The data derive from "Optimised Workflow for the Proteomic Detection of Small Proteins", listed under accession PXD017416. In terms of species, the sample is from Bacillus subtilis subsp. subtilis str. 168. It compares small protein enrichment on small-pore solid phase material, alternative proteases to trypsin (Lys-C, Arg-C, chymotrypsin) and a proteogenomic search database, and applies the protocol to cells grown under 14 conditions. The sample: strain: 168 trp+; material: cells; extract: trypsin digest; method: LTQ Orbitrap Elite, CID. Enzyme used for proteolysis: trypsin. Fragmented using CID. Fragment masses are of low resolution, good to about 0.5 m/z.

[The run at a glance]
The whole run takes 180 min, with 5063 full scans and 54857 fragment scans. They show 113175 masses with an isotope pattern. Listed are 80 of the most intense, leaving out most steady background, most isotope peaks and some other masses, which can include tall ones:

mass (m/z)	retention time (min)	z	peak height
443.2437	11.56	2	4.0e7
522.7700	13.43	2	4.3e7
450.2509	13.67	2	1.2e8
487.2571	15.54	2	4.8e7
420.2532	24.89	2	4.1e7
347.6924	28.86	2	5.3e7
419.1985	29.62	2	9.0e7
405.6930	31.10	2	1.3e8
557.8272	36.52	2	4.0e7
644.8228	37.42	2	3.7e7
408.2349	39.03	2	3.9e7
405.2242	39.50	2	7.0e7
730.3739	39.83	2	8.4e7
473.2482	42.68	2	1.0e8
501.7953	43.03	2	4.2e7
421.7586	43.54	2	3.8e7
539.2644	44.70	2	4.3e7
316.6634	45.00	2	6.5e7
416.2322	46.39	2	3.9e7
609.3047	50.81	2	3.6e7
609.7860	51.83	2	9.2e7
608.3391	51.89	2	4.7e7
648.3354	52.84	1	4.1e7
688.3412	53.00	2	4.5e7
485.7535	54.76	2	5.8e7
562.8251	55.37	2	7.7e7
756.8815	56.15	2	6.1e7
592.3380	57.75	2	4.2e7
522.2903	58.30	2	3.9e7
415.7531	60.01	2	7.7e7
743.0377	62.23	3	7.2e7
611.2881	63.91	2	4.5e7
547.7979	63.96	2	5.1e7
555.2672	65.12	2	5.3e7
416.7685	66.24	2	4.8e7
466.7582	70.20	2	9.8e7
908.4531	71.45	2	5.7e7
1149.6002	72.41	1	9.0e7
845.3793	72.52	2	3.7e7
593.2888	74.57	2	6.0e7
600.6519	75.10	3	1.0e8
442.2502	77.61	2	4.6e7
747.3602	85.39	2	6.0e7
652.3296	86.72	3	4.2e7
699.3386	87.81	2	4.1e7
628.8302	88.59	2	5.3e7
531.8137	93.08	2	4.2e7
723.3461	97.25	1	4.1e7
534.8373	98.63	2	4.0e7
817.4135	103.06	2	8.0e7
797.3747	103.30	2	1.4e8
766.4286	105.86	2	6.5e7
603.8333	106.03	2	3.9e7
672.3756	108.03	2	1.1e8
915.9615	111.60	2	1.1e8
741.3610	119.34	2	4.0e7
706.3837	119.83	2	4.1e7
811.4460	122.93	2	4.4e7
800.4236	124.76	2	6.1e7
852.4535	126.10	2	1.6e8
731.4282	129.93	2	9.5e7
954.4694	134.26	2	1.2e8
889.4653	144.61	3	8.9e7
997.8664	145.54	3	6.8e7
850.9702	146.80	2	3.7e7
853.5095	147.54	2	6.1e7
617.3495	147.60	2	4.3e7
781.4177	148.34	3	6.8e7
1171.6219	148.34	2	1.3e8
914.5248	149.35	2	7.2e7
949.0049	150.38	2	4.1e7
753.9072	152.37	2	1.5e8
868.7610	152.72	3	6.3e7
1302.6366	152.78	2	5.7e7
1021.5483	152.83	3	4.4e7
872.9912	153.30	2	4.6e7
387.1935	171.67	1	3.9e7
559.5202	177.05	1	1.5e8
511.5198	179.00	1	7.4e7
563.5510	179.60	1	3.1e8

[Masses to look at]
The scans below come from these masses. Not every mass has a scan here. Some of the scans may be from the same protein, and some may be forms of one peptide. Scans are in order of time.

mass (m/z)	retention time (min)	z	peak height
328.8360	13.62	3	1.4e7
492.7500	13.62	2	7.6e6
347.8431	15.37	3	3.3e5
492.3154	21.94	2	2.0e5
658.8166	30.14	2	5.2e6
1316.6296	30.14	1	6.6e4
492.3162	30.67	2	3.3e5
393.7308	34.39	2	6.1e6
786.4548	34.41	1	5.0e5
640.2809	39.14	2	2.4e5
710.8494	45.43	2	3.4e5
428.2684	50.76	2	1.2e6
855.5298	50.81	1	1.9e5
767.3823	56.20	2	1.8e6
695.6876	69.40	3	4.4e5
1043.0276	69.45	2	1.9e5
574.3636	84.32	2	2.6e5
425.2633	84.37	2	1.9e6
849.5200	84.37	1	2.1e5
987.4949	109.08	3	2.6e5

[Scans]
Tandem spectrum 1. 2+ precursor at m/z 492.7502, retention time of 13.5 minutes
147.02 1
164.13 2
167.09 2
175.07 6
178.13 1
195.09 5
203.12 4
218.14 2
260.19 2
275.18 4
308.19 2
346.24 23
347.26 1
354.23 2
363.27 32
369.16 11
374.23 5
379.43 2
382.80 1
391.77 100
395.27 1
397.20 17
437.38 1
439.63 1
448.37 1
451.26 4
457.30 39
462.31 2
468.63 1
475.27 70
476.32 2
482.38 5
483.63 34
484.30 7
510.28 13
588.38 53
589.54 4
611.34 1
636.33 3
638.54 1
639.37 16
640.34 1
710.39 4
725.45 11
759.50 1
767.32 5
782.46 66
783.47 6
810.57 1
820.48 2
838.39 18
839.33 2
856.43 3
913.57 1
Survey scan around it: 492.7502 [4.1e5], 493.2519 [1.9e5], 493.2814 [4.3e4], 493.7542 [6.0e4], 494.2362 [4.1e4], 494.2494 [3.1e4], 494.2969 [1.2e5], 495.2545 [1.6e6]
Peptide candidates:
1) AMGHIEAGAK (prob. 99%)
Assigned peaks:
147.02 1 unknown
164.13 2 unknown
167.09 2 unknown
175.07 6 a2
178.13 1 unknown
195.09 5 unknown
203.12 4 b2
218.14 2 unknown
260.19 2 unknown
275.18 4 y3
308.19 2 unknown
346.24 23 y4
347.26 1 unknown
354.23 2 unknown
363.27 32 y7^2
369.16 11 a4
374.23 5 unknown
379.43 2 unknown
382.80 1 unknown
391.77 100 y8^2
395.27 1 unknown
397.20 17 b4
437.38 1 unknown
439.63 1 unknown
448.37 1 unknown
451.26 4 unknown
457.30 39 y9^2
462.31 2 unknown
468.63 1 unknown
475.27 70 y5
476.32 2 y5 iso1
482.38 5 a5
483.63 34 prec-H2O^2
484.30 7 unknown
510.28 13 b5
588.38 53 y6
589.54 4 y6 iso1
611.34 1 unknown
636.33 3 unknown
638.54 1 unknown
639.37 16 b6
640.34 1 b6 iso1
710.39 4 b7
725.45 11 y7
759.50 1 unknown
767.32 5 b8
782.46 66 y8
783.47 6 y8 iso1
810.57 1 unknown
820.48 2 unknown
838.39 18 b9
839.33 2 b9 iso1
856.43 3 unknown
913.57 1 unknown

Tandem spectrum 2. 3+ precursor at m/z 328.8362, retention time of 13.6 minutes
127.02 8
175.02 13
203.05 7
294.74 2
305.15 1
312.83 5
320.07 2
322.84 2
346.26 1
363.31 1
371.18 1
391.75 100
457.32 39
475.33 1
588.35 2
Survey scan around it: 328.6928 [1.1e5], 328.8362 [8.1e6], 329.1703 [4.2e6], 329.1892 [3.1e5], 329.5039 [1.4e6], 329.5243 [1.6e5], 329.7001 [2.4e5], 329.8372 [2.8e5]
The same neutral mass as scan 1, in a different charge state and at about the same time. The peaks in common include scan 1's b2, y5, y6, y8^2 and y9^2.
Peptide candidates:
1) AMGHIEAGAK (prob. 99%)
Assigned peaks:
127.02 8 unknown
175.02 13 a2
203.05 7 b2
294.74 2 unknown
305.15 1 unknown
312.83 5 unknown
320.07 2 unknown
322.84 2 unknown
346.26 1 unknown
363.31 1 unknown
371.18 1 unknown
391.75 100 y8^2
457.32 39 y9^2
475.33 1 y5
588.35 2 y6

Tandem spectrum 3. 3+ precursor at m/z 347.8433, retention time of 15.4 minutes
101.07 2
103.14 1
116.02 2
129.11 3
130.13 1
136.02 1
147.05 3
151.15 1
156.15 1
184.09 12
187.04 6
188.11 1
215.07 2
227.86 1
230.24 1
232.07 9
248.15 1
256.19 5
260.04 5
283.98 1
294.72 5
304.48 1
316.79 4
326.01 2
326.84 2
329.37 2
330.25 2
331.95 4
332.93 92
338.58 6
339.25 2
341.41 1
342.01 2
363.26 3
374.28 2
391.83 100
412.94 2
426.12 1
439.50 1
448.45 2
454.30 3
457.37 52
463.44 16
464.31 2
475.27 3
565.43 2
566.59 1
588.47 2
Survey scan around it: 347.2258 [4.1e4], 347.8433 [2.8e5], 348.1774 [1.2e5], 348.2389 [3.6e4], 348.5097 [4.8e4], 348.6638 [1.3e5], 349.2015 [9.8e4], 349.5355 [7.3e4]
Relative to scan 2, this peptide measures about 57.02 Da heavier. The peaks in common include scan 2's y5, y8^2 and y9^2. Shifted by that mass: that scan's b2 to 260.04.
Peptide candidates:
1) [Carbamidomethyl]-AMGHIEAGAK (prob. 65%)
Assigned peaks:
101.07 2 unknown
103.14 1 unknown
116.02 2 unknown
129.11 3 unknown
130.13 1 unknown
136.02 1 unknown
147.05 3 y1
151.15 1 unknown
156.15 1 unknown
184.09 12 unknown
187.04 6 unknown
188.11 1 unknown
215.07 2 unknown
227.86 1 unknown
230.24 1 unknown
232.07 9 a2
248.15 1 unknown
256.19 5 unknown
260.04 5 b2
283.98 1 unknown
294.72 5 y6^2
304.48 1 unknown
316.79 4 unknown
326.01 2 unknown
326.84 2 unknown
329.37 2 unknown
330.25 2 unknown
331.95 4 unknown
332.93 92 unknown
338.58 6 unknown
339.25 2 unknown
341.41 1 unknown
342.01 2 unknown
363.26 3 y7^2
374.28 2 unknown
391.83 100 y8^2
412.94 2 unknown
426.12 1 unknown
439.50 1 unknown
448.45 2 unknown
454.30 3 b4
457.37 52 y9^2
463.44 16 unknown
464.31 2 unknown
475.27 3 y5
565.43 2 unknown
566.59 1 unknown
588.47 2 unknown

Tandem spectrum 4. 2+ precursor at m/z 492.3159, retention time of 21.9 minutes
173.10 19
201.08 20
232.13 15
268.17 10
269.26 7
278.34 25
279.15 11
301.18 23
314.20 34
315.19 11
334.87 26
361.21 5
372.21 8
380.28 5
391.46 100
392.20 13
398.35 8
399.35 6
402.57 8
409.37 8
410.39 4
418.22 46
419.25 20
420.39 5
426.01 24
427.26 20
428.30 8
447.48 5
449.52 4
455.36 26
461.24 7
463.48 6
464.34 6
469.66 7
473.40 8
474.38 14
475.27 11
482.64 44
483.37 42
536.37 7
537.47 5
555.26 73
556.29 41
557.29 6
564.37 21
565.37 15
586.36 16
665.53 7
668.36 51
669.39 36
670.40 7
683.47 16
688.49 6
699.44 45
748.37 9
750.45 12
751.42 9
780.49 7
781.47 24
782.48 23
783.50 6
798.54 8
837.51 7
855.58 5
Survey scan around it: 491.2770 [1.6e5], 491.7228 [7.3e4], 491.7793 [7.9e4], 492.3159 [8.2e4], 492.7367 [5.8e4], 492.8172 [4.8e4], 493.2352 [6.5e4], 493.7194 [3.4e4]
Peptide candidates:
1) [Carbamidomethyl]-KVILTAPGK (prob. 35%)
2) K[Carbamidomethyl]VILTAPGK (prob. 15%)
Assigned peaks, taking the likeliest candidate:
173.10 19 unknown
201.08 20 unknown
232.13 15 unknown
268.17 10 b2-NH3
269.26 7 unknown
278.34 25 unknown
279.15 11 unknown
301.18 23 y3
314.20 34 unknown
315.19 11 unknown
334.87 26 unknown
361.21 5 unknown
372.21 8 y4
380.28 5 b3-H2O
391.46 100 unknown
392.20 13 unknown
398.35 8 b3
399.35 6 unknown
402.57 8 unknown
409.37 8 unknown
410.39 4 unknown
418.22 46 unknown
419.25 20 unknown
420.39 5 unknown
426.01 24 unknown
427.26 20 unknown
428.30 8 unknown
447.48 5 unknown
449.52 4 unknown
455.36 26 y5-H2O
461.24 7 unknown
463.48 6 unknown
464.34 6 unknown
469.66 7 unknown
473.40 8 y5
474.38 14 unknown
475.27 11 unknown
482.64 44 unknown
483.37 42 prec-H2O^2
536.37 7 unknown
537.47 5 unknown
555.26 73 unknown
556.29 41 unknown
557.29 6 unknown
564.37 21 unknown
565.37 15 unknown
586.36 16 y6
665.53 7 b6-H2O
668.36 51 unknown
669.39 36 unknown
670.40 7 unknown
683.47 16 b6
688.49 6 unknown
699.44 45 y7
748.37 9 unknown
750.45 12 unknown
751.42 9 unknown
780.49 7 unknown
781.47 24 y8-NH3
782.48 23 unknown
783.50 6 unknown
798.54 8 y8
837.51 7 b8
855.58 5 unknown

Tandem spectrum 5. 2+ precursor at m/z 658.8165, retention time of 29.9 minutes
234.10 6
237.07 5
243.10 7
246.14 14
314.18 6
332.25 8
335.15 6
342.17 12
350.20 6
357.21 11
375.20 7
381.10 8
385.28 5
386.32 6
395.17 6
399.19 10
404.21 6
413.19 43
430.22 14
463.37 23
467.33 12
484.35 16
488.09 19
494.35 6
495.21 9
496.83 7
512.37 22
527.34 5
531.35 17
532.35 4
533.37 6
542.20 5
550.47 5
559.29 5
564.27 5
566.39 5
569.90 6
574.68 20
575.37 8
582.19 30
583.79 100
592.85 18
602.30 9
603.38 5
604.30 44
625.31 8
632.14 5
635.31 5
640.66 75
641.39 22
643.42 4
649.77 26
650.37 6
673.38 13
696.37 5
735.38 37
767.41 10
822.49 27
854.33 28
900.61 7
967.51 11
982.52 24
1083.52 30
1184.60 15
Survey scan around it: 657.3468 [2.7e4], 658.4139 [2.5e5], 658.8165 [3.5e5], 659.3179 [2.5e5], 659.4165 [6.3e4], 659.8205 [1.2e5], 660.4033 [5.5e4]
Peptide candidates:
1) HVIISNASC[Carbamidomethyl]TTN (prob. 99%)
Assigned peaks:
234.10 6 y2
237.07 5 b2
243.10 7 unknown
246.14 14 unknown
314.18 6 unknown
332.25 8 b3-H2O
335.15 6 y3
342.17 12 unknown
350.20 6 b3
357.21 11 unknown
375.20 7 unknown
381.10 8 unknown
385.28 5 unknown
386.32 6 unknown
395.17 6 unknown
399.19 10 unknown
404.21 6 unknown
413.19 43 unknown
430.22 14 unknown
463.37 23 b4
467.33 12 unknown
484.35 16 unknown
488.09 19 unknown
494.35 6 unknown
495.21 9 y4
496.83 7 unknown
512.37 22 unknown
527.34 5 unknown
531.35 17 unknown
532.35 4 unknown
533.37 6 unknown
542.20 5 unknown
550.47 5 b5
559.29 5 unknown
564.27 5 y5-H2O
566.39 5 unknown
569.90 6 unknown
574.68 20 unknown
575.37 8 unknown
582.19 30 y5
583.79 100 b11-H2O^2
592.85 18 b11^2
602.30 9 unknown
603.38 5 unknown
604.30 44 unknown
625.31 8 unknown
632.14 5 unknown
635.31 5 y6-H2O
640.66 75 unknown
641.39 22 unknown
643.42 4 unknown
649.77 26 prec-H2O^2
650.37 6 unknown
673.38 13 unknown
696.37 5 unknown
735.38 37 b7
767.41 10 y7
822.49 27 b8
854.33 28 y8
900.61 7 unknown
967.51 11 y9
982.52 24 b9
1083.52 30 b10
1184.60 15 b11

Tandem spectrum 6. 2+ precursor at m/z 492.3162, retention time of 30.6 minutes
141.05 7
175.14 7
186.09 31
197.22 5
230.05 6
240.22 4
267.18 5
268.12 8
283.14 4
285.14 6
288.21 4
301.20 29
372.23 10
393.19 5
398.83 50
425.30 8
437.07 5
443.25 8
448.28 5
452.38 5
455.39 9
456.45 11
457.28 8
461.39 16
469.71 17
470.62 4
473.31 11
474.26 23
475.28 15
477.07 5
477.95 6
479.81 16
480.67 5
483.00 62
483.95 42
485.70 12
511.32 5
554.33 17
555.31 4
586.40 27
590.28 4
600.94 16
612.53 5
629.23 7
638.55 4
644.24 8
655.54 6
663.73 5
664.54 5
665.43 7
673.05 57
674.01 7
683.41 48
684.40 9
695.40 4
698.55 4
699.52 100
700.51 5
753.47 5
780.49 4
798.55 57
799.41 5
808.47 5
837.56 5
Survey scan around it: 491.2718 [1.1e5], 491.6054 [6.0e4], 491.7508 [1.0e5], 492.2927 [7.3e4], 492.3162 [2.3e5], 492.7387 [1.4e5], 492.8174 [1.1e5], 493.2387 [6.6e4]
Peptide candidates:
1) [Carbamidomethyl]-KVILTAPGK (prob. 55%)
2) K[Carbamidomethyl]VILTAPGK (prob. 35%)
Assigned peaks, taking the likeliest candidate:
141.05 7 unknown
175.14 7 unknown
186.09 31 b1
197.22 5 unknown
230.05 6 unknown
240.22 4 unknown
267.18 5 b2-H2O
268.12 8 b2-NH3
283.14 4 unknown
285.14 6 b2
288.21 4 unknown
301.20 29 y3
372.23 10 y4
393.19 5 unknown
398.83 50 unknown
425.30 8 unknown
437.07 5 unknown
443.25 8 unknown
448.28 5 unknown
452.38 5 unknown
455.39 9 unknown
456.45 11 unknown
457.28 8 unknown
461.39 16 unknown
469.71 17 unknown
470.62 4 unknown
473.31 11 y5
474.26 23 unknown
475.28 15 unknown
477.07 5 unknown
477.95 6 unknown
479.81 16 unknown
480.67 5 unknown
483.00 62 prec-H2O^2
483.95 42 unknown
485.70 12 unknown
511.32 5 b4
554.33 17 unknown
555.31 4 unknown
586.40 27 y6
590.28 4 unknown
600.94 16 unknown
612.53 5 b5
629.23 7 unknown
638.55 4 unknown
644.24 8 unknown
655.54 6 unknown
663.73 5 unknown
664.54 5 unknown
665.43 7 b6-H2O
673.05 57 unknown
674.01 7 unknown
683.41 48 b6
684.40 9 b6 iso1
695.40 4 unknown
698.55 4 unknown
699.52 100 y7
700.51 5 y7 iso1
753.47 5 unknown
780.49 4 unknown
798.55 57 y8
799.41 5 y8 iso1
808.47 5 unknown
837.56 5 b8

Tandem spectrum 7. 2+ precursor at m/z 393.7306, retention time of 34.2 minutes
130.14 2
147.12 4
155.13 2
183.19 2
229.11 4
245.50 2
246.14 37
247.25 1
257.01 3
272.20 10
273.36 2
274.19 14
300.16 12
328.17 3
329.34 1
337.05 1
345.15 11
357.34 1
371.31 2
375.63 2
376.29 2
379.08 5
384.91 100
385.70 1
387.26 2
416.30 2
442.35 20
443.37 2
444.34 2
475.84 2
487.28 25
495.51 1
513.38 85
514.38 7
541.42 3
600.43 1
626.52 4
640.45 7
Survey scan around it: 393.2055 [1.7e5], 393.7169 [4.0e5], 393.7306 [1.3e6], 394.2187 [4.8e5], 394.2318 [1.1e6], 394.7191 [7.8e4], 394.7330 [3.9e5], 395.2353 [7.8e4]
Peptide candidates:
1) C[Carbamidomethyl]LAPVVK (prob. 98%)
Assigned peaks:
130.14 2 y1-NH3
147.12 4 y1
155.13 2 unknown
183.19 2 unknown
229.11 4 y2-NH3
245.50 2 unknown
246.14 37 y2 or a2
247.25 1 unknown
257.01 3 unknown
272.20 10 unknown
273.36 2 unknown
274.19 14 b2
300.16 12 unknown
328.17 3 unknown
329.34 1 unknown
337.05 1 unknown
345.15 11 b3 or y3
357.34 1 unknown
371.31 2 unknown
375.63 2 unknown
376.29 2 unknown
379.08 5 unknown
384.91 100 prec-H2O^2
385.70 1 unknown
387.26 2 unknown
416.30 2 unknown
442.35 20 y4 or b4
443.37 2 unknown
444.34 2 unknown
475.84 2 unknown
487.28 25 unknown
495.51 1 unknown
513.38 85 y5
514.38 7 y5 iso1
541.42 3 b5
600.43 1 unknown
626.52 4 y6
640.45 7 b6

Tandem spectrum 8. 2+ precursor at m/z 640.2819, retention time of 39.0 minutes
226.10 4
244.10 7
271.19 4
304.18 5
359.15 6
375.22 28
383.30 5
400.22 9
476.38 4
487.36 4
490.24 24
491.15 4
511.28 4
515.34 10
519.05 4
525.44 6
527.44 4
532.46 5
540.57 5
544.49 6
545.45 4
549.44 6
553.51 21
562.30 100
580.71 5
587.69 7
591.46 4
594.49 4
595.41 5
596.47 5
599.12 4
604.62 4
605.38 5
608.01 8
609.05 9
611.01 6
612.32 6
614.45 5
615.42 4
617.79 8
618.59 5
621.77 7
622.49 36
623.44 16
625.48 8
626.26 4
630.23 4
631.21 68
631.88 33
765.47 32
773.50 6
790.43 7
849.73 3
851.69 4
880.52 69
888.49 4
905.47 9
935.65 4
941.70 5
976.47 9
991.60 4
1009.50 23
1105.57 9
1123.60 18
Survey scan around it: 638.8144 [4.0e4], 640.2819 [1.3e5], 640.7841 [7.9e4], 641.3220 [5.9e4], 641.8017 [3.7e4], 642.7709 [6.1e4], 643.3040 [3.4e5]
Peptide candidates:
1) GVNEDQFDAER (prob. 99%)
Assigned peaks:
226.10 4 unknown
244.10 7 unknown
271.19 4 b3
304.18 5 y2
359.15 6 unknown
375.22 28 y3
383.30 5 unknown
400.22 9 b4
476.38 4 unknown
487.36 4 unknown
490.24 24 y4
491.15 4 y4 iso1
511.28 4 unknown
515.34 10 b5
519.05 4 unknown
525.44 6 unknown
527.44 4 unknown
532.46 5 unknown
540.57 5 unknown
544.49 6 unknown
545.45 4 unknown
549.44 6 unknown
553.51 21 y9-H2O^2
562.30 100 y9^2
580.71 5 unknown
587.69 7 unknown
591.46 4 unknown
594.49 4 unknown
595.41 5 unknown
596.47 5 unknown
599.12 4 unknown
604.62 4 unknown
605.38 5 unknown
608.01 8 unknown
609.05 9 unknown
611.01 6 unknown
612.32 6 unknown
614.45 5 unknown
615.42 4 unknown
617.79 8 unknown
618.59 5 unknown
621.77 7 unknown
622.49 36 unknown
623.44 16 unknown
625.48 8 unknown
626.26 4 unknown
630.23 4 unknown
631.21 68 prec-H2O^2
631.88 33 unknown
765.47 32 y6
773.50 6 b7-NH3
790.43 7 b7
849.73 3 unknown
851.69 4 unknown
880.52 69 y7
888.49 4 b8-NH3
905.47 9 b8
935.65 4 unknown
941.70 5 unknown
976.47 9 b9
991.60 4 y8-H2O
1009.50 23 y8
1105.57 9 b10
1123.60 18 y9

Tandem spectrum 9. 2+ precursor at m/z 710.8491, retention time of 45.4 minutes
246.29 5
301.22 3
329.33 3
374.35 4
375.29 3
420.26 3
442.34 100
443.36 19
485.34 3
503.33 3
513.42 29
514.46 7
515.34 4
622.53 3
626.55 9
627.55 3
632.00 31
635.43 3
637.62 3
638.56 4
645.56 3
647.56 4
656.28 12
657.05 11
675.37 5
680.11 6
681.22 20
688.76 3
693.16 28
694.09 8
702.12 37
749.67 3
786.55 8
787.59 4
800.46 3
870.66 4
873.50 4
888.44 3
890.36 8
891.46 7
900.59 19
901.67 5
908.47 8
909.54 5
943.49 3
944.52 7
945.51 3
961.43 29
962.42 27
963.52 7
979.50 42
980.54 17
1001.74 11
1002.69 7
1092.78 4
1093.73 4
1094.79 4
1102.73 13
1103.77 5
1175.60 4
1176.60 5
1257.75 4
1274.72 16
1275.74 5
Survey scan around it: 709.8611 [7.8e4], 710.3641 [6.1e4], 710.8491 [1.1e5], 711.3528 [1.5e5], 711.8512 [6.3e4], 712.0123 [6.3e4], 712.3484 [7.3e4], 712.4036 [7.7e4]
Against scan 7, this peptide measures about 634.24 Da heavier. The peaks in common include that scan's y5 and y6. Shifted by that mass: that scan's b2 to 908.47 (b8 here), b5 to 1175.60 (b11 here), b6 to 1274.72 (b12 here).
Peptide candidates:
1) ASC[Carbamidomethyl]TTNC[Carbamidomethyl]LAPVVK (prob. 99%)
Assigned peaks:
246.29 5 y2
301.22 3 b3-H2O
329.33 3 unknown
374.35 4 unknown
375.29 3 unknown
420.26 3 b4
442.34 100 y4
443.36 19 y4 iso1
485.34 3 unknown
503.33 3 b5-H2O
513.42 29 y5
514.46 7 y5 iso1
515.34 4 unknown
622.53 3 unknown
626.55 9 y6
627.55 3 y6 iso1
632.00 31 y11^2
635.43 3 b6
637.62 3 unknown
638.56 4 unknown
645.56 3 unknown
647.56 4 unknown
656.28 12 unknown
657.05 11 unknown
675.37 5 unknown
680.11 6 unknown
681.22 20 unknown
688.76 3 unknown
693.16 28 unknown
694.09 8 unknown
702.12 37 prec-H2O^2
749.67 3 unknown
786.55 8 y7
787.59 4 y7 iso1
800.46 3 unknown
870.66 4 unknown
873.50 4 unknown
888.44 3 unknown
890.36 8 b8-H2O
891.46 7 unknown
900.59 19 y8
901.67 5 y8 iso1
908.47 8 b8
909.54 5 b8 iso1
943.49 3 unknown
944.52 7 unknown
945.51 3 unknown
961.43 29 b9-H2O
962.42 27 unknown
963.52 7 unknown
979.50 42 b9
980.54 17 b9 iso1
1001.74 11 y9
1002.69 7 y9 iso1
1092.78 4 unknown
1093.73 4 unknown
1094.79 4 unknown
1102.73 13 y10
1103.77 5 y10 iso1
1175.60 4 b11
1176.60 5 unknown
1257.75 4 b12-NH3
1274.72 16 b12
1275.74 5 b12 iso1

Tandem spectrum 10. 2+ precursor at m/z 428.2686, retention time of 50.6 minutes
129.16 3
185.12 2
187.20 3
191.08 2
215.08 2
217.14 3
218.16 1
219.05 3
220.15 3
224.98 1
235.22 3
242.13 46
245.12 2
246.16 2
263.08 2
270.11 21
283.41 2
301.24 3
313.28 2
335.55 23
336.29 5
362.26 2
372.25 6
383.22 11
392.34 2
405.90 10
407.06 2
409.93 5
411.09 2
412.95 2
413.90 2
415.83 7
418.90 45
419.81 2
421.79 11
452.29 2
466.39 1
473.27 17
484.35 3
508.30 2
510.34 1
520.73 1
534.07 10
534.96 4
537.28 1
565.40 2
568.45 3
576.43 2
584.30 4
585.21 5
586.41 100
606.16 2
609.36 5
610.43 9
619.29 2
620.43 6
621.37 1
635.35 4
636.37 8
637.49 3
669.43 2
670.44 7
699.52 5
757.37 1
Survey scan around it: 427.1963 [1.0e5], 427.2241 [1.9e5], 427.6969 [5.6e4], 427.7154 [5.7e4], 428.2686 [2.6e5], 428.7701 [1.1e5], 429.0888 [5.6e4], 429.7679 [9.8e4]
Peptide candidates:
1) [Carbamidomethyl]-VILTAPGK (prob. 85%)
Assigned peaks:
129.16 3 unknown
185.12 2 unknown
187.20 3 unknown
191.08 2 unknown
215.08 2 unknown
217.14 3 unknown
218.16 1 unknown
219.05 3 unknown
220.15 3 unknown
224.98 1 unknown
235.22 3 unknown
242.13 46 a2
245.12 2 unknown
246.16 2 unknown
263.08 2 unknown
270.11 21 b2
283.41 2 unknown
301.24 3 y3
313.28 2 unknown
335.55 23 unknown
336.29 5 unknown
362.26 2 unknown
372.25 6 y4
383.22 11 b3
392.34 2 unknown
405.90 10 unknown
407.06 2 unknown
409.93 5 unknown
411.09 2 unknown
412.95 2 unknown
413.90 2 unknown
415.83 7 unknown
418.90 45 prec-H2O^2
419.81 2 unknown
421.79 11 unknown
452.29 2 unknown
466.39 1 unknown
473.27 17 y5
484.35 3 b4
508.30 2 unknown
510.34 1 unknown
520.73 1 unknown
534.07 10 unknown
534.96 4 unknown
537.28 1 unknown
565.40 2 unknown
568.45 3 y6-H2O
576.43 2 unknown
584.30 4 unknown
585.21 5 unknown
586.41 100 y6
606.16 2 unknown
609.36 5 unknown
610.43 9 unknown
619.29 2 unknown
620.43 6 unknown
621.37 1 unknown
635.35 4 unknown
636.37 8 unknown
637.49 3 unknown
669.43 2 unknown
670.44 7 unknown
699.52 5 y7
757.37 1 unknown

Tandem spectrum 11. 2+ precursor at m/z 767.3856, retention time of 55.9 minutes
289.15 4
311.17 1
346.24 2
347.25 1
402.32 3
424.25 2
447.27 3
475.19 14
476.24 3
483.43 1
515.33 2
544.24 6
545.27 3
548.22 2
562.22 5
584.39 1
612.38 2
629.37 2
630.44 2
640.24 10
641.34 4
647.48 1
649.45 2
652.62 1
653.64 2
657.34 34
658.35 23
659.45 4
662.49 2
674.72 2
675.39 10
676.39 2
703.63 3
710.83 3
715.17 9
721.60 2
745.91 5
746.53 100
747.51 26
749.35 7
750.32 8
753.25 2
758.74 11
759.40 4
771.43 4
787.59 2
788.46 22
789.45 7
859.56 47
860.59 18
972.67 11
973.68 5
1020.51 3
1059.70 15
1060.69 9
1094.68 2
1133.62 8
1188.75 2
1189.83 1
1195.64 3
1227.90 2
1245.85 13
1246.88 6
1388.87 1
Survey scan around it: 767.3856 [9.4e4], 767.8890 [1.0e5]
Peptide candidates:
1) [Carbamidomethyl]-AC[Carbamidomethyl]GESIIPTTTGAAK (prob. 85%)
Assigned peaks:
289.15 4 b2
311.17 1 unknown
346.24 2 unknown
347.25 1 unknown
402.32 3 unknown
424.25 2 unknown
447.27 3 unknown
475.19 14 b4
476.24 3 b4 iso1
483.43 1 unknown
515.33 2 unknown
544.24 6 b5-H2O
545.27 3 unknown
548.22 2 unknown
562.22 5 b5
584.39 1 unknown
612.38 2 unknown
629.37 2 unknown
630.44 2 unknown
640.24 10 unknown
641.34 4 unknown
647.48 1 unknown
649.45 2 unknown
652.62 1 unknown
653.64 2 unknown
657.34 34 b6-H2O
658.35 23 unknown
659.45 4 unknown
662.49 2 unknown
674.72 2 unknown
675.39 10 b6
676.39 2 b6 iso1
703.63 3 y14^2
710.83 3 unknown
715.17 9 unknown
721.60 2 unknown
745.91 5 unknown
746.53 100 y8
747.51 26 y8 iso1
749.35 7 unknown
750.32 8 unknown
753.25 2 unknown
758.74 11 prec-H2O^2
759.40 4 unknown
771.43 4 b7-NH3
787.59 2 unknown
788.46 22 b7
789.45 7 b7 iso1
859.56 47 y9
860.59 18 y9 iso1
972.67 11 y10
973.68 5 y10 iso1
1020.51 3 unknown
1059.70 15 y11
1060.69 9 y11 iso1
1094.68 2 unknown
1133.62 8 unknown
1188.75 2 unknown
1189.83 1 unknown
1195.64 3 unknown
1227.90 2 unknown
1245.85 13 y13
1246.88 6 y13 iso1
1388.87 1 unknown

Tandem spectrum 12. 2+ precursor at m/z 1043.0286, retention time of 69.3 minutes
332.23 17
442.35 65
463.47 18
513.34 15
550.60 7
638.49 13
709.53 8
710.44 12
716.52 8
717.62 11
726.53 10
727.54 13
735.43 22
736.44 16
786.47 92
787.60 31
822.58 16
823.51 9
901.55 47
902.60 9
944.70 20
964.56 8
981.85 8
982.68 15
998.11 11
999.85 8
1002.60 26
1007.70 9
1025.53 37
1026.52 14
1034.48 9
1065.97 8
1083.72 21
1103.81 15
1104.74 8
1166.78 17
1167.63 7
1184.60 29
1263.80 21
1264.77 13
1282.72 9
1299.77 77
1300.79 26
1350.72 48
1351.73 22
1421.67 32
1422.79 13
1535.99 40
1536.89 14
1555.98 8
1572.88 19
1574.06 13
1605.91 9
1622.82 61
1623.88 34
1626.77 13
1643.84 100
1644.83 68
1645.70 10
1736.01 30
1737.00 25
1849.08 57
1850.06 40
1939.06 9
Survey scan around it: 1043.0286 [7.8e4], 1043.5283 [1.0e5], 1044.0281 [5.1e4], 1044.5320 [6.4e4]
Relative to scan 9, this peptide measures about 664.36 Da heavier. Shared peaks include scan 9's y4, y5 and y7. Moved by the same mass: that scan's b6 to 1299.77 (b12 here), b8 to 1572.88 (b14 here), b9 to 1643.84 (b15 here), b12 to 1939.06 (b18 here).
Peptide candidates:
1) HVIISNASC[Carbamidomethyl]TTN[Deamidated]C[Carbamidomethyl]LAPVVK (prob. 99%)
Assigned peaks:
332.23 17 b3-H2O
442.35 65 y4
463.47 18 b4
513.34 15 y5
550.60 7 b5
638.49 13 unknown
709.53 8 unknown
710.44 12 unknown
716.52 8 unknown
717.62 11 b7-H2O
726.53 10 unknown
727.54 13 unknown
735.43 22 b7
736.44 16 unknown
786.47 92 y7
787.60 31 y7 iso1
822.58 16 b8
823.51 9 b8 iso1
901.55 47 y8
902.60 9 y8 iso1
944.70 20 unknown
964.56 8 b9-H2O
981.85 8 unknown
982.68 15 b9
998.11 11 unknown
999.85 8 unknown
1002.60 26 y9
1007.70 9 unknown
1025.53 37 unknown
1026.52 14 unknown
1034.48 9 unknown
1065.97 8 unknown
1083.72 21 b10
1103.81 15 y10
1104.74 8 y10 iso1
1166.78 17 b11-H2O
1167.63 7 unknown
1184.60 29 b11
1263.80 21 y11
1264.77 13 y11 iso1
1282.72 9 b12-NH3
1299.77 77 b12
1300.79 26 b12 iso1
1350.72 48 y12
1351.73 22 y12 iso1
1421.67 32 y13
1422.79 13 y13 iso1
1535.99 40 y14
1536.89 14 y14 iso1
1555.98 8 b14-NH3
1572.88 19 b14
1574.06 13 b14 iso1
1605.91 9 unknown
1622.82 61 y15
1623.88 34 y15 iso1
1626.77 13 b15-NH3
1643.84 100 b15
1644.83 68 b15 iso1
1645.70 10 unknown
1736.01 30 y16
1737.00 25 y16 iso1
1849.08 57 y17
1850.06 40 y17 iso1
1939.06 9 b18

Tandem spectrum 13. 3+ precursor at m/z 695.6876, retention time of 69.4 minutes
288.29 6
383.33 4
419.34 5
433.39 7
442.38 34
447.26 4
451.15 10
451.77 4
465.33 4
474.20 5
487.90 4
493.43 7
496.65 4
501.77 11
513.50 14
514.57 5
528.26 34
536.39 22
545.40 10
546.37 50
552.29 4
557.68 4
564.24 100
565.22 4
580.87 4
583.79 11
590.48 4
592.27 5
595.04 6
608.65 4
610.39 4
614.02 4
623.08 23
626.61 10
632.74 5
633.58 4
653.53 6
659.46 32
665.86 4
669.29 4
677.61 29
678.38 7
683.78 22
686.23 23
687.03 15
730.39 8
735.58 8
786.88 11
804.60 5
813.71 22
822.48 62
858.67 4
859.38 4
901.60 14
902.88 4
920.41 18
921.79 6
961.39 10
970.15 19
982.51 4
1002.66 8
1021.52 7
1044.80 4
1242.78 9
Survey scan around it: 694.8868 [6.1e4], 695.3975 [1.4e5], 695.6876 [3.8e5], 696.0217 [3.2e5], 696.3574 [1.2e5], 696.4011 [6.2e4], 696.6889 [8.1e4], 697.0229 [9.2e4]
The same neutral mass as scan 12, in a different charge state and at about the same time. Shared peaks include scan 12's b7, b9, y4, y5, y8 and y9.
Peptide candidates:
1) HVIISNASC[Carbamidomethyl]TTN[Deamidated]C[Carbamidomethyl]LAPVVK (prob. 99%)
Assigned peaks:
288.29 6 unknown
383.33 4 unknown
419.34 5 unknown
433.39 7 unknown
442.38 34 y4
447.26 4 unknown
451.15 10 unknown
451.77 4 unknown
465.33 4 unknown
474.20 5 unknown
487.90 4 unknown
493.43 7 unknown
496.65 4 unknown
501.77 11 y9^2
513.50 14 y5
514.57 5 y5 iso1
528.26 34 unknown
536.39 22 unknown
545.40 10 unknown
546.37 50 unknown
552.29 4 unknown
557.68 4 unknown
564.24 100 unknown
565.22 4 unknown
580.87 4 unknown
583.79 11 unknown
590.48 4 unknown
592.27 5 unknown
595.04 6 unknown
608.65 4 unknown
610.39 4 unknown
614.02 4 unknown
623.08 23 unknown
626.61 10 y6
632.74 5 unknown
633.58 4 unknown
653.53 6 unknown
659.46 32 unknown
665.86 4 unknown
669.29 4 unknown
677.61 29 unknown
678.38 7 unknown
683.78 22 unknown
686.23 23 unknown
687.03 15 unknown
730.39 8 b13^2
735.58 8 b7
786.88 11 b14^2
804.60 5 b8-H2O
813.71 22 b15-H2O^2
822.48 62 b8 or b15^2
858.67 4 unknown
859.38 4 unknown
901.60 14 y8
902.88 4 unknown
920.41 18 b17^2
921.79 6 unknown
961.39 10 unknown
970.15 19 b18^2
982.51 4 b9
1002.66 8 y9
1021.52 7 unknown
1044.80 4 unknown
1242.78 9 unknown

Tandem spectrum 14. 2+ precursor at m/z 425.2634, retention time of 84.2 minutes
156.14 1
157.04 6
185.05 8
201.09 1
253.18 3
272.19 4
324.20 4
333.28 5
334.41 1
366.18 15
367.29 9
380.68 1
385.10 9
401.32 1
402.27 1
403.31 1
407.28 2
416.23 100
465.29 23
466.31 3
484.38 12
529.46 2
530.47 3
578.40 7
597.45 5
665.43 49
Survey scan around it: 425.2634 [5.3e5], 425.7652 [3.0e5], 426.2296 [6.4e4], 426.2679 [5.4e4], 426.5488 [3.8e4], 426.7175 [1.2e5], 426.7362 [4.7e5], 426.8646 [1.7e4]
Peptide candidates:
1) ALSLVLPH (prob. 99%)
Assigned peaks:
156.14 1 y1
157.04 6 a2
185.05 8 b2
201.09 1 unknown
253.18 3 y2
272.19 4 b3
324.20 4 y6-H2O^2
333.28 5 y6^2
334.41 1 unknown
366.18 15 y3
367.29 9 unknown
380.68 1 unknown
385.10 9 b4
401.32 1 unknown
402.27 1 unknown
403.31 1 unknown
407.28 2 unknown
416.23 100 prec-H2O^2
465.29 23 y4
466.31 3 unknown
484.38 12 b5
529.46 2 unknown
530.47 3 unknown
578.40 7 y5
597.45 5 b6
665.43 49 y6

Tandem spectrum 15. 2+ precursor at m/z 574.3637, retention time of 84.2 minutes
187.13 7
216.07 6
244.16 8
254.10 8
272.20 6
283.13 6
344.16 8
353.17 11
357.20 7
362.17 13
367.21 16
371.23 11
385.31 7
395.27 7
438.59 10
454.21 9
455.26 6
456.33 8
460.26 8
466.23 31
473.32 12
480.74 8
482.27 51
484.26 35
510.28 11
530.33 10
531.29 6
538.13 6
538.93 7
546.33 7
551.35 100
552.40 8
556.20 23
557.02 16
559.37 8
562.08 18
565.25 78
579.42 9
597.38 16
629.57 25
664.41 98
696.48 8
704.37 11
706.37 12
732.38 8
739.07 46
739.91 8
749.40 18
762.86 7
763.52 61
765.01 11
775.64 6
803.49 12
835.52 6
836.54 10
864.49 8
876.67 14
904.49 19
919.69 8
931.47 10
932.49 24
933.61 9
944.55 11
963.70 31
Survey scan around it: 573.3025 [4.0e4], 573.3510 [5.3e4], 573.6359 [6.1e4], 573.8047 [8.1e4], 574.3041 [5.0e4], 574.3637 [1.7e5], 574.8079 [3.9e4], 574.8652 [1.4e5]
Compared with scan 14, this peptide measures about 298.20 Da heavier. The peaks in common include scan 14's b3, b4, b5 and b6. Shifted by that mass: that scan's y1 to 454.21 (y3 here), y2 to 551.35 (y4 here), y3 to 664.41 (y5 here), y4 to 763.52 (y6 here), y5 to 876.67 (y7 here).
Peptide candidates:
1) ALSLVLPH[Carbamidomethyl]LK (prob. 60%)
2) ALSLVLPHLK[Carbamidomethyl] (prob. 10%)
Assigned peaks, taking the likeliest candidate:
187.13 7 unknown
216.07 6 unknown
244.16 8 a3
254.10 8 b3-H2O
272.20 6 b3
283.13 6 unknown
344.16 8 unknown
353.17 11 unknown
357.20 7 a4
362.17 13 unknown
367.21 16 b4-H2O
371.23 11 unknown
385.31 7 b4
395.27 7 unknown
438.59 10 unknown
454.21 9 y3
455.26 6 unknown
456.33 8 a5
460.26 8 unknown
466.23 31 b5-H2O
473.32 12 unknown
480.74 8 unknown
482.27 51 y8^2
484.26 35 b5
510.28 11 unknown
530.33 10 unknown
531.29 6 unknown
538.13 6 unknown
538.93 7 y9^2
546.33 7 unknown
551.35 100 y4
552.40 8 y4 iso1
556.20 23 unknown
557.02 16 unknown
559.37 8 unknown
562.08 18 unknown
565.25 78 prec-H2O^2
579.42 9 b6-H2O
597.38 16 b6
629.57 25 unknown
664.41 98 y5
696.48 8 unknown
704.37 11 unknown
706.37 12 unknown
732.38 8 unknown
739.07 46 unknown
739.91 8 unknown
749.40 18 unknown
762.86 7 unknown
763.52 61 y6
765.01 11 unknown
775.64 6 unknown
803.49 12 unknown
835.52 6 unknown
836.54 10 unknown
864.49 8 unknown
876.67 14 y7
904.49 19 unknown
919.69 8 unknown
931.47 10 unknown
932.49 24 unknown
933.61 9 unknown
944.55 11 unknown
963.70 31 y8

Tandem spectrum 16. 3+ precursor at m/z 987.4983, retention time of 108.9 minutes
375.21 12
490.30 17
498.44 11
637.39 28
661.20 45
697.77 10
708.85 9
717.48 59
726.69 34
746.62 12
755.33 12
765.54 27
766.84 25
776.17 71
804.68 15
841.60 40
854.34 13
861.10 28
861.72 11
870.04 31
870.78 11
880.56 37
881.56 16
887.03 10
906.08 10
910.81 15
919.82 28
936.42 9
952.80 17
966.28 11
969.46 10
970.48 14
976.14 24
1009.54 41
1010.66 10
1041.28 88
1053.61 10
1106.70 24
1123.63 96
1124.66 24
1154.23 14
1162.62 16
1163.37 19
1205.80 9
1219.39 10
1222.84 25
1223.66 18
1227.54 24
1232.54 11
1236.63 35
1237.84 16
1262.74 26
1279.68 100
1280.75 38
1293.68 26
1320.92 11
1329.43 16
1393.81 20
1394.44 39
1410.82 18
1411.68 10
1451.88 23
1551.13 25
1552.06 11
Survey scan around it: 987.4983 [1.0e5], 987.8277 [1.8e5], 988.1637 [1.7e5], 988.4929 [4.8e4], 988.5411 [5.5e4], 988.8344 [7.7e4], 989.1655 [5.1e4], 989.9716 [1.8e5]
Against scan 8, this peptide measures about 1680.92 Da heavier. Recurring here: that scan's y3, y4, y6, y7, y8 and y9.
Peptide candidates:
1) VILTAPGKNEDVTIVMGVNEDQFDAER (prob. 99%)
Assigned peaks:
375.21 12 y3
490.30 17 y4
498.44 11 b5
637.39 28 y5
661.20 45 b13-H2O^2
697.77 10 unknown
708.85 9 unknown
717.48 59 b14-H2O^2
726.69 34 b14^2
746.62 12 y13-H2O^2
755.33 12 unknown
765.54 27 y6
766.84 25 unknown
776.17 71 b15^2
804.68 15 unknown
841.60 40 b16^2
854.34 13 unknown
861.10 28 b17-H2O^2
861.72 11 unknown
870.04 31 b17^2
870.78 11 unknown
880.56 37 y7
881.56 16 y7 iso1
887.03 10 unknown
906.08 10 unknown
910.81 15 b18-H2O^2
919.82 28 b18^2
936.42 9 unknown
952.80 17 unknown
966.28 11 unknown
969.46 10 y17^2
970.48 14 unknown
976.14 24 unknown
1009.54 41 y8
1010.66 10 y8 iso1
1041.28 88 b20^2
1053.61 10 unknown
1106.70 24 unknown
1123.63 96 y9
1124.66 24 y9 iso1
1154.23 14 unknown
1162.62 16 b22^2
1163.37 19 unknown
1205.80 9 unknown
1219.39 10 unknown
1222.84 25 unknown
1223.66 18 unknown
1227.54 24 unknown
1232.54 11 y22^2
1236.63 35 unknown
1237.84 16 unknown
1262.74 26 unknown
1279.68 100 y11
1280.75 38 y11 iso1
1293.68 26 b24^2
1320.92 11 unknown
1329.43 16 b25^2
1393.81 20 b26^2 or y12-NH3
1394.44 39 unknown
1410.82 18 y12
1411.68 10 y12 iso1
1451.88 23 b14
1551.13 25 b15
1552.06 11 b15 iso1

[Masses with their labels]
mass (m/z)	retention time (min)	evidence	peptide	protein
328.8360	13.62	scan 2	AMGHIEAGAK	gapB
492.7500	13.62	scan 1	AMGHIEAGAK	gapB
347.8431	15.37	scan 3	[Carbamidomethyl]-AMGHIEAGAK (uncertain)	gapB, if the peptide is right
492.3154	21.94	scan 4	[Carbamidomethyl]-KVILTAPGK (only a guess)	gapB, if the peptide is right
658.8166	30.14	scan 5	HVIISNASC[Carbamidomethyl]TTN	gapB
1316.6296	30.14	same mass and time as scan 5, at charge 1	HVIISNASC[Carbamidomethyl]TTN	gapB
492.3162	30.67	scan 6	[Carbamidomethyl]-KVILTAPGK (site uncertain)	gapB
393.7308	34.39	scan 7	C[Carbamidomethyl]LAPVVK	gapB
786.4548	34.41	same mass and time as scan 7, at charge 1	C[Carbamidomethyl]LAPVVK	gapB
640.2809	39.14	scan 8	GVNEDQFDAER	gapB
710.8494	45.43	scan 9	ASC[Carbamidomethyl]TTNC[Carbamidomethyl]LAPVVK	gapB
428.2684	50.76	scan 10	[Carbamidomethyl]-VILTAPGK	gapB
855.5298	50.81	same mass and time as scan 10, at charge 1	[Carbamidomethyl]-VILTAPGK	gapB
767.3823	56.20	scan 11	[Carbamidomethyl]-AC[Carbamidomethyl]GESIIPTTTGAAK	gapB
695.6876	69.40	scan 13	HVIISNASC[Carbamidomethyl]TTN[Deamidated]C[Carbamidomethyl]LAPVVK	gapB
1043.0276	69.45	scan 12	HVIISNASC[Carbamidomethyl]TTN[Deamidated]C[Carbamidomethyl]LAPVVK	gapB
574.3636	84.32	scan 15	ALSLVLPH[Carbamidomethyl]LK (uncertain)	gapB, if the peptide is right
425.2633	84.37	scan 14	ALSLVLPH	gapB
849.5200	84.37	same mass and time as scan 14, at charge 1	ALSLVLPH	gapB
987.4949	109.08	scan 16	VILTAPGKNEDVTIVMGVNEDQFDAER	gapB

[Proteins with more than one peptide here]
- Scans 1, 2, 5, 6, 7, 8, 9, 10, 11, 12, 13, 14 and 16: 11 peptides of Glyceraldehyde-3-phosphate dehydrogenase 2 (gapB, O34425). These scans cover residues 106-162 and 200-222 of its 340 residues. Scans 3, 4 and 15 may belong here too.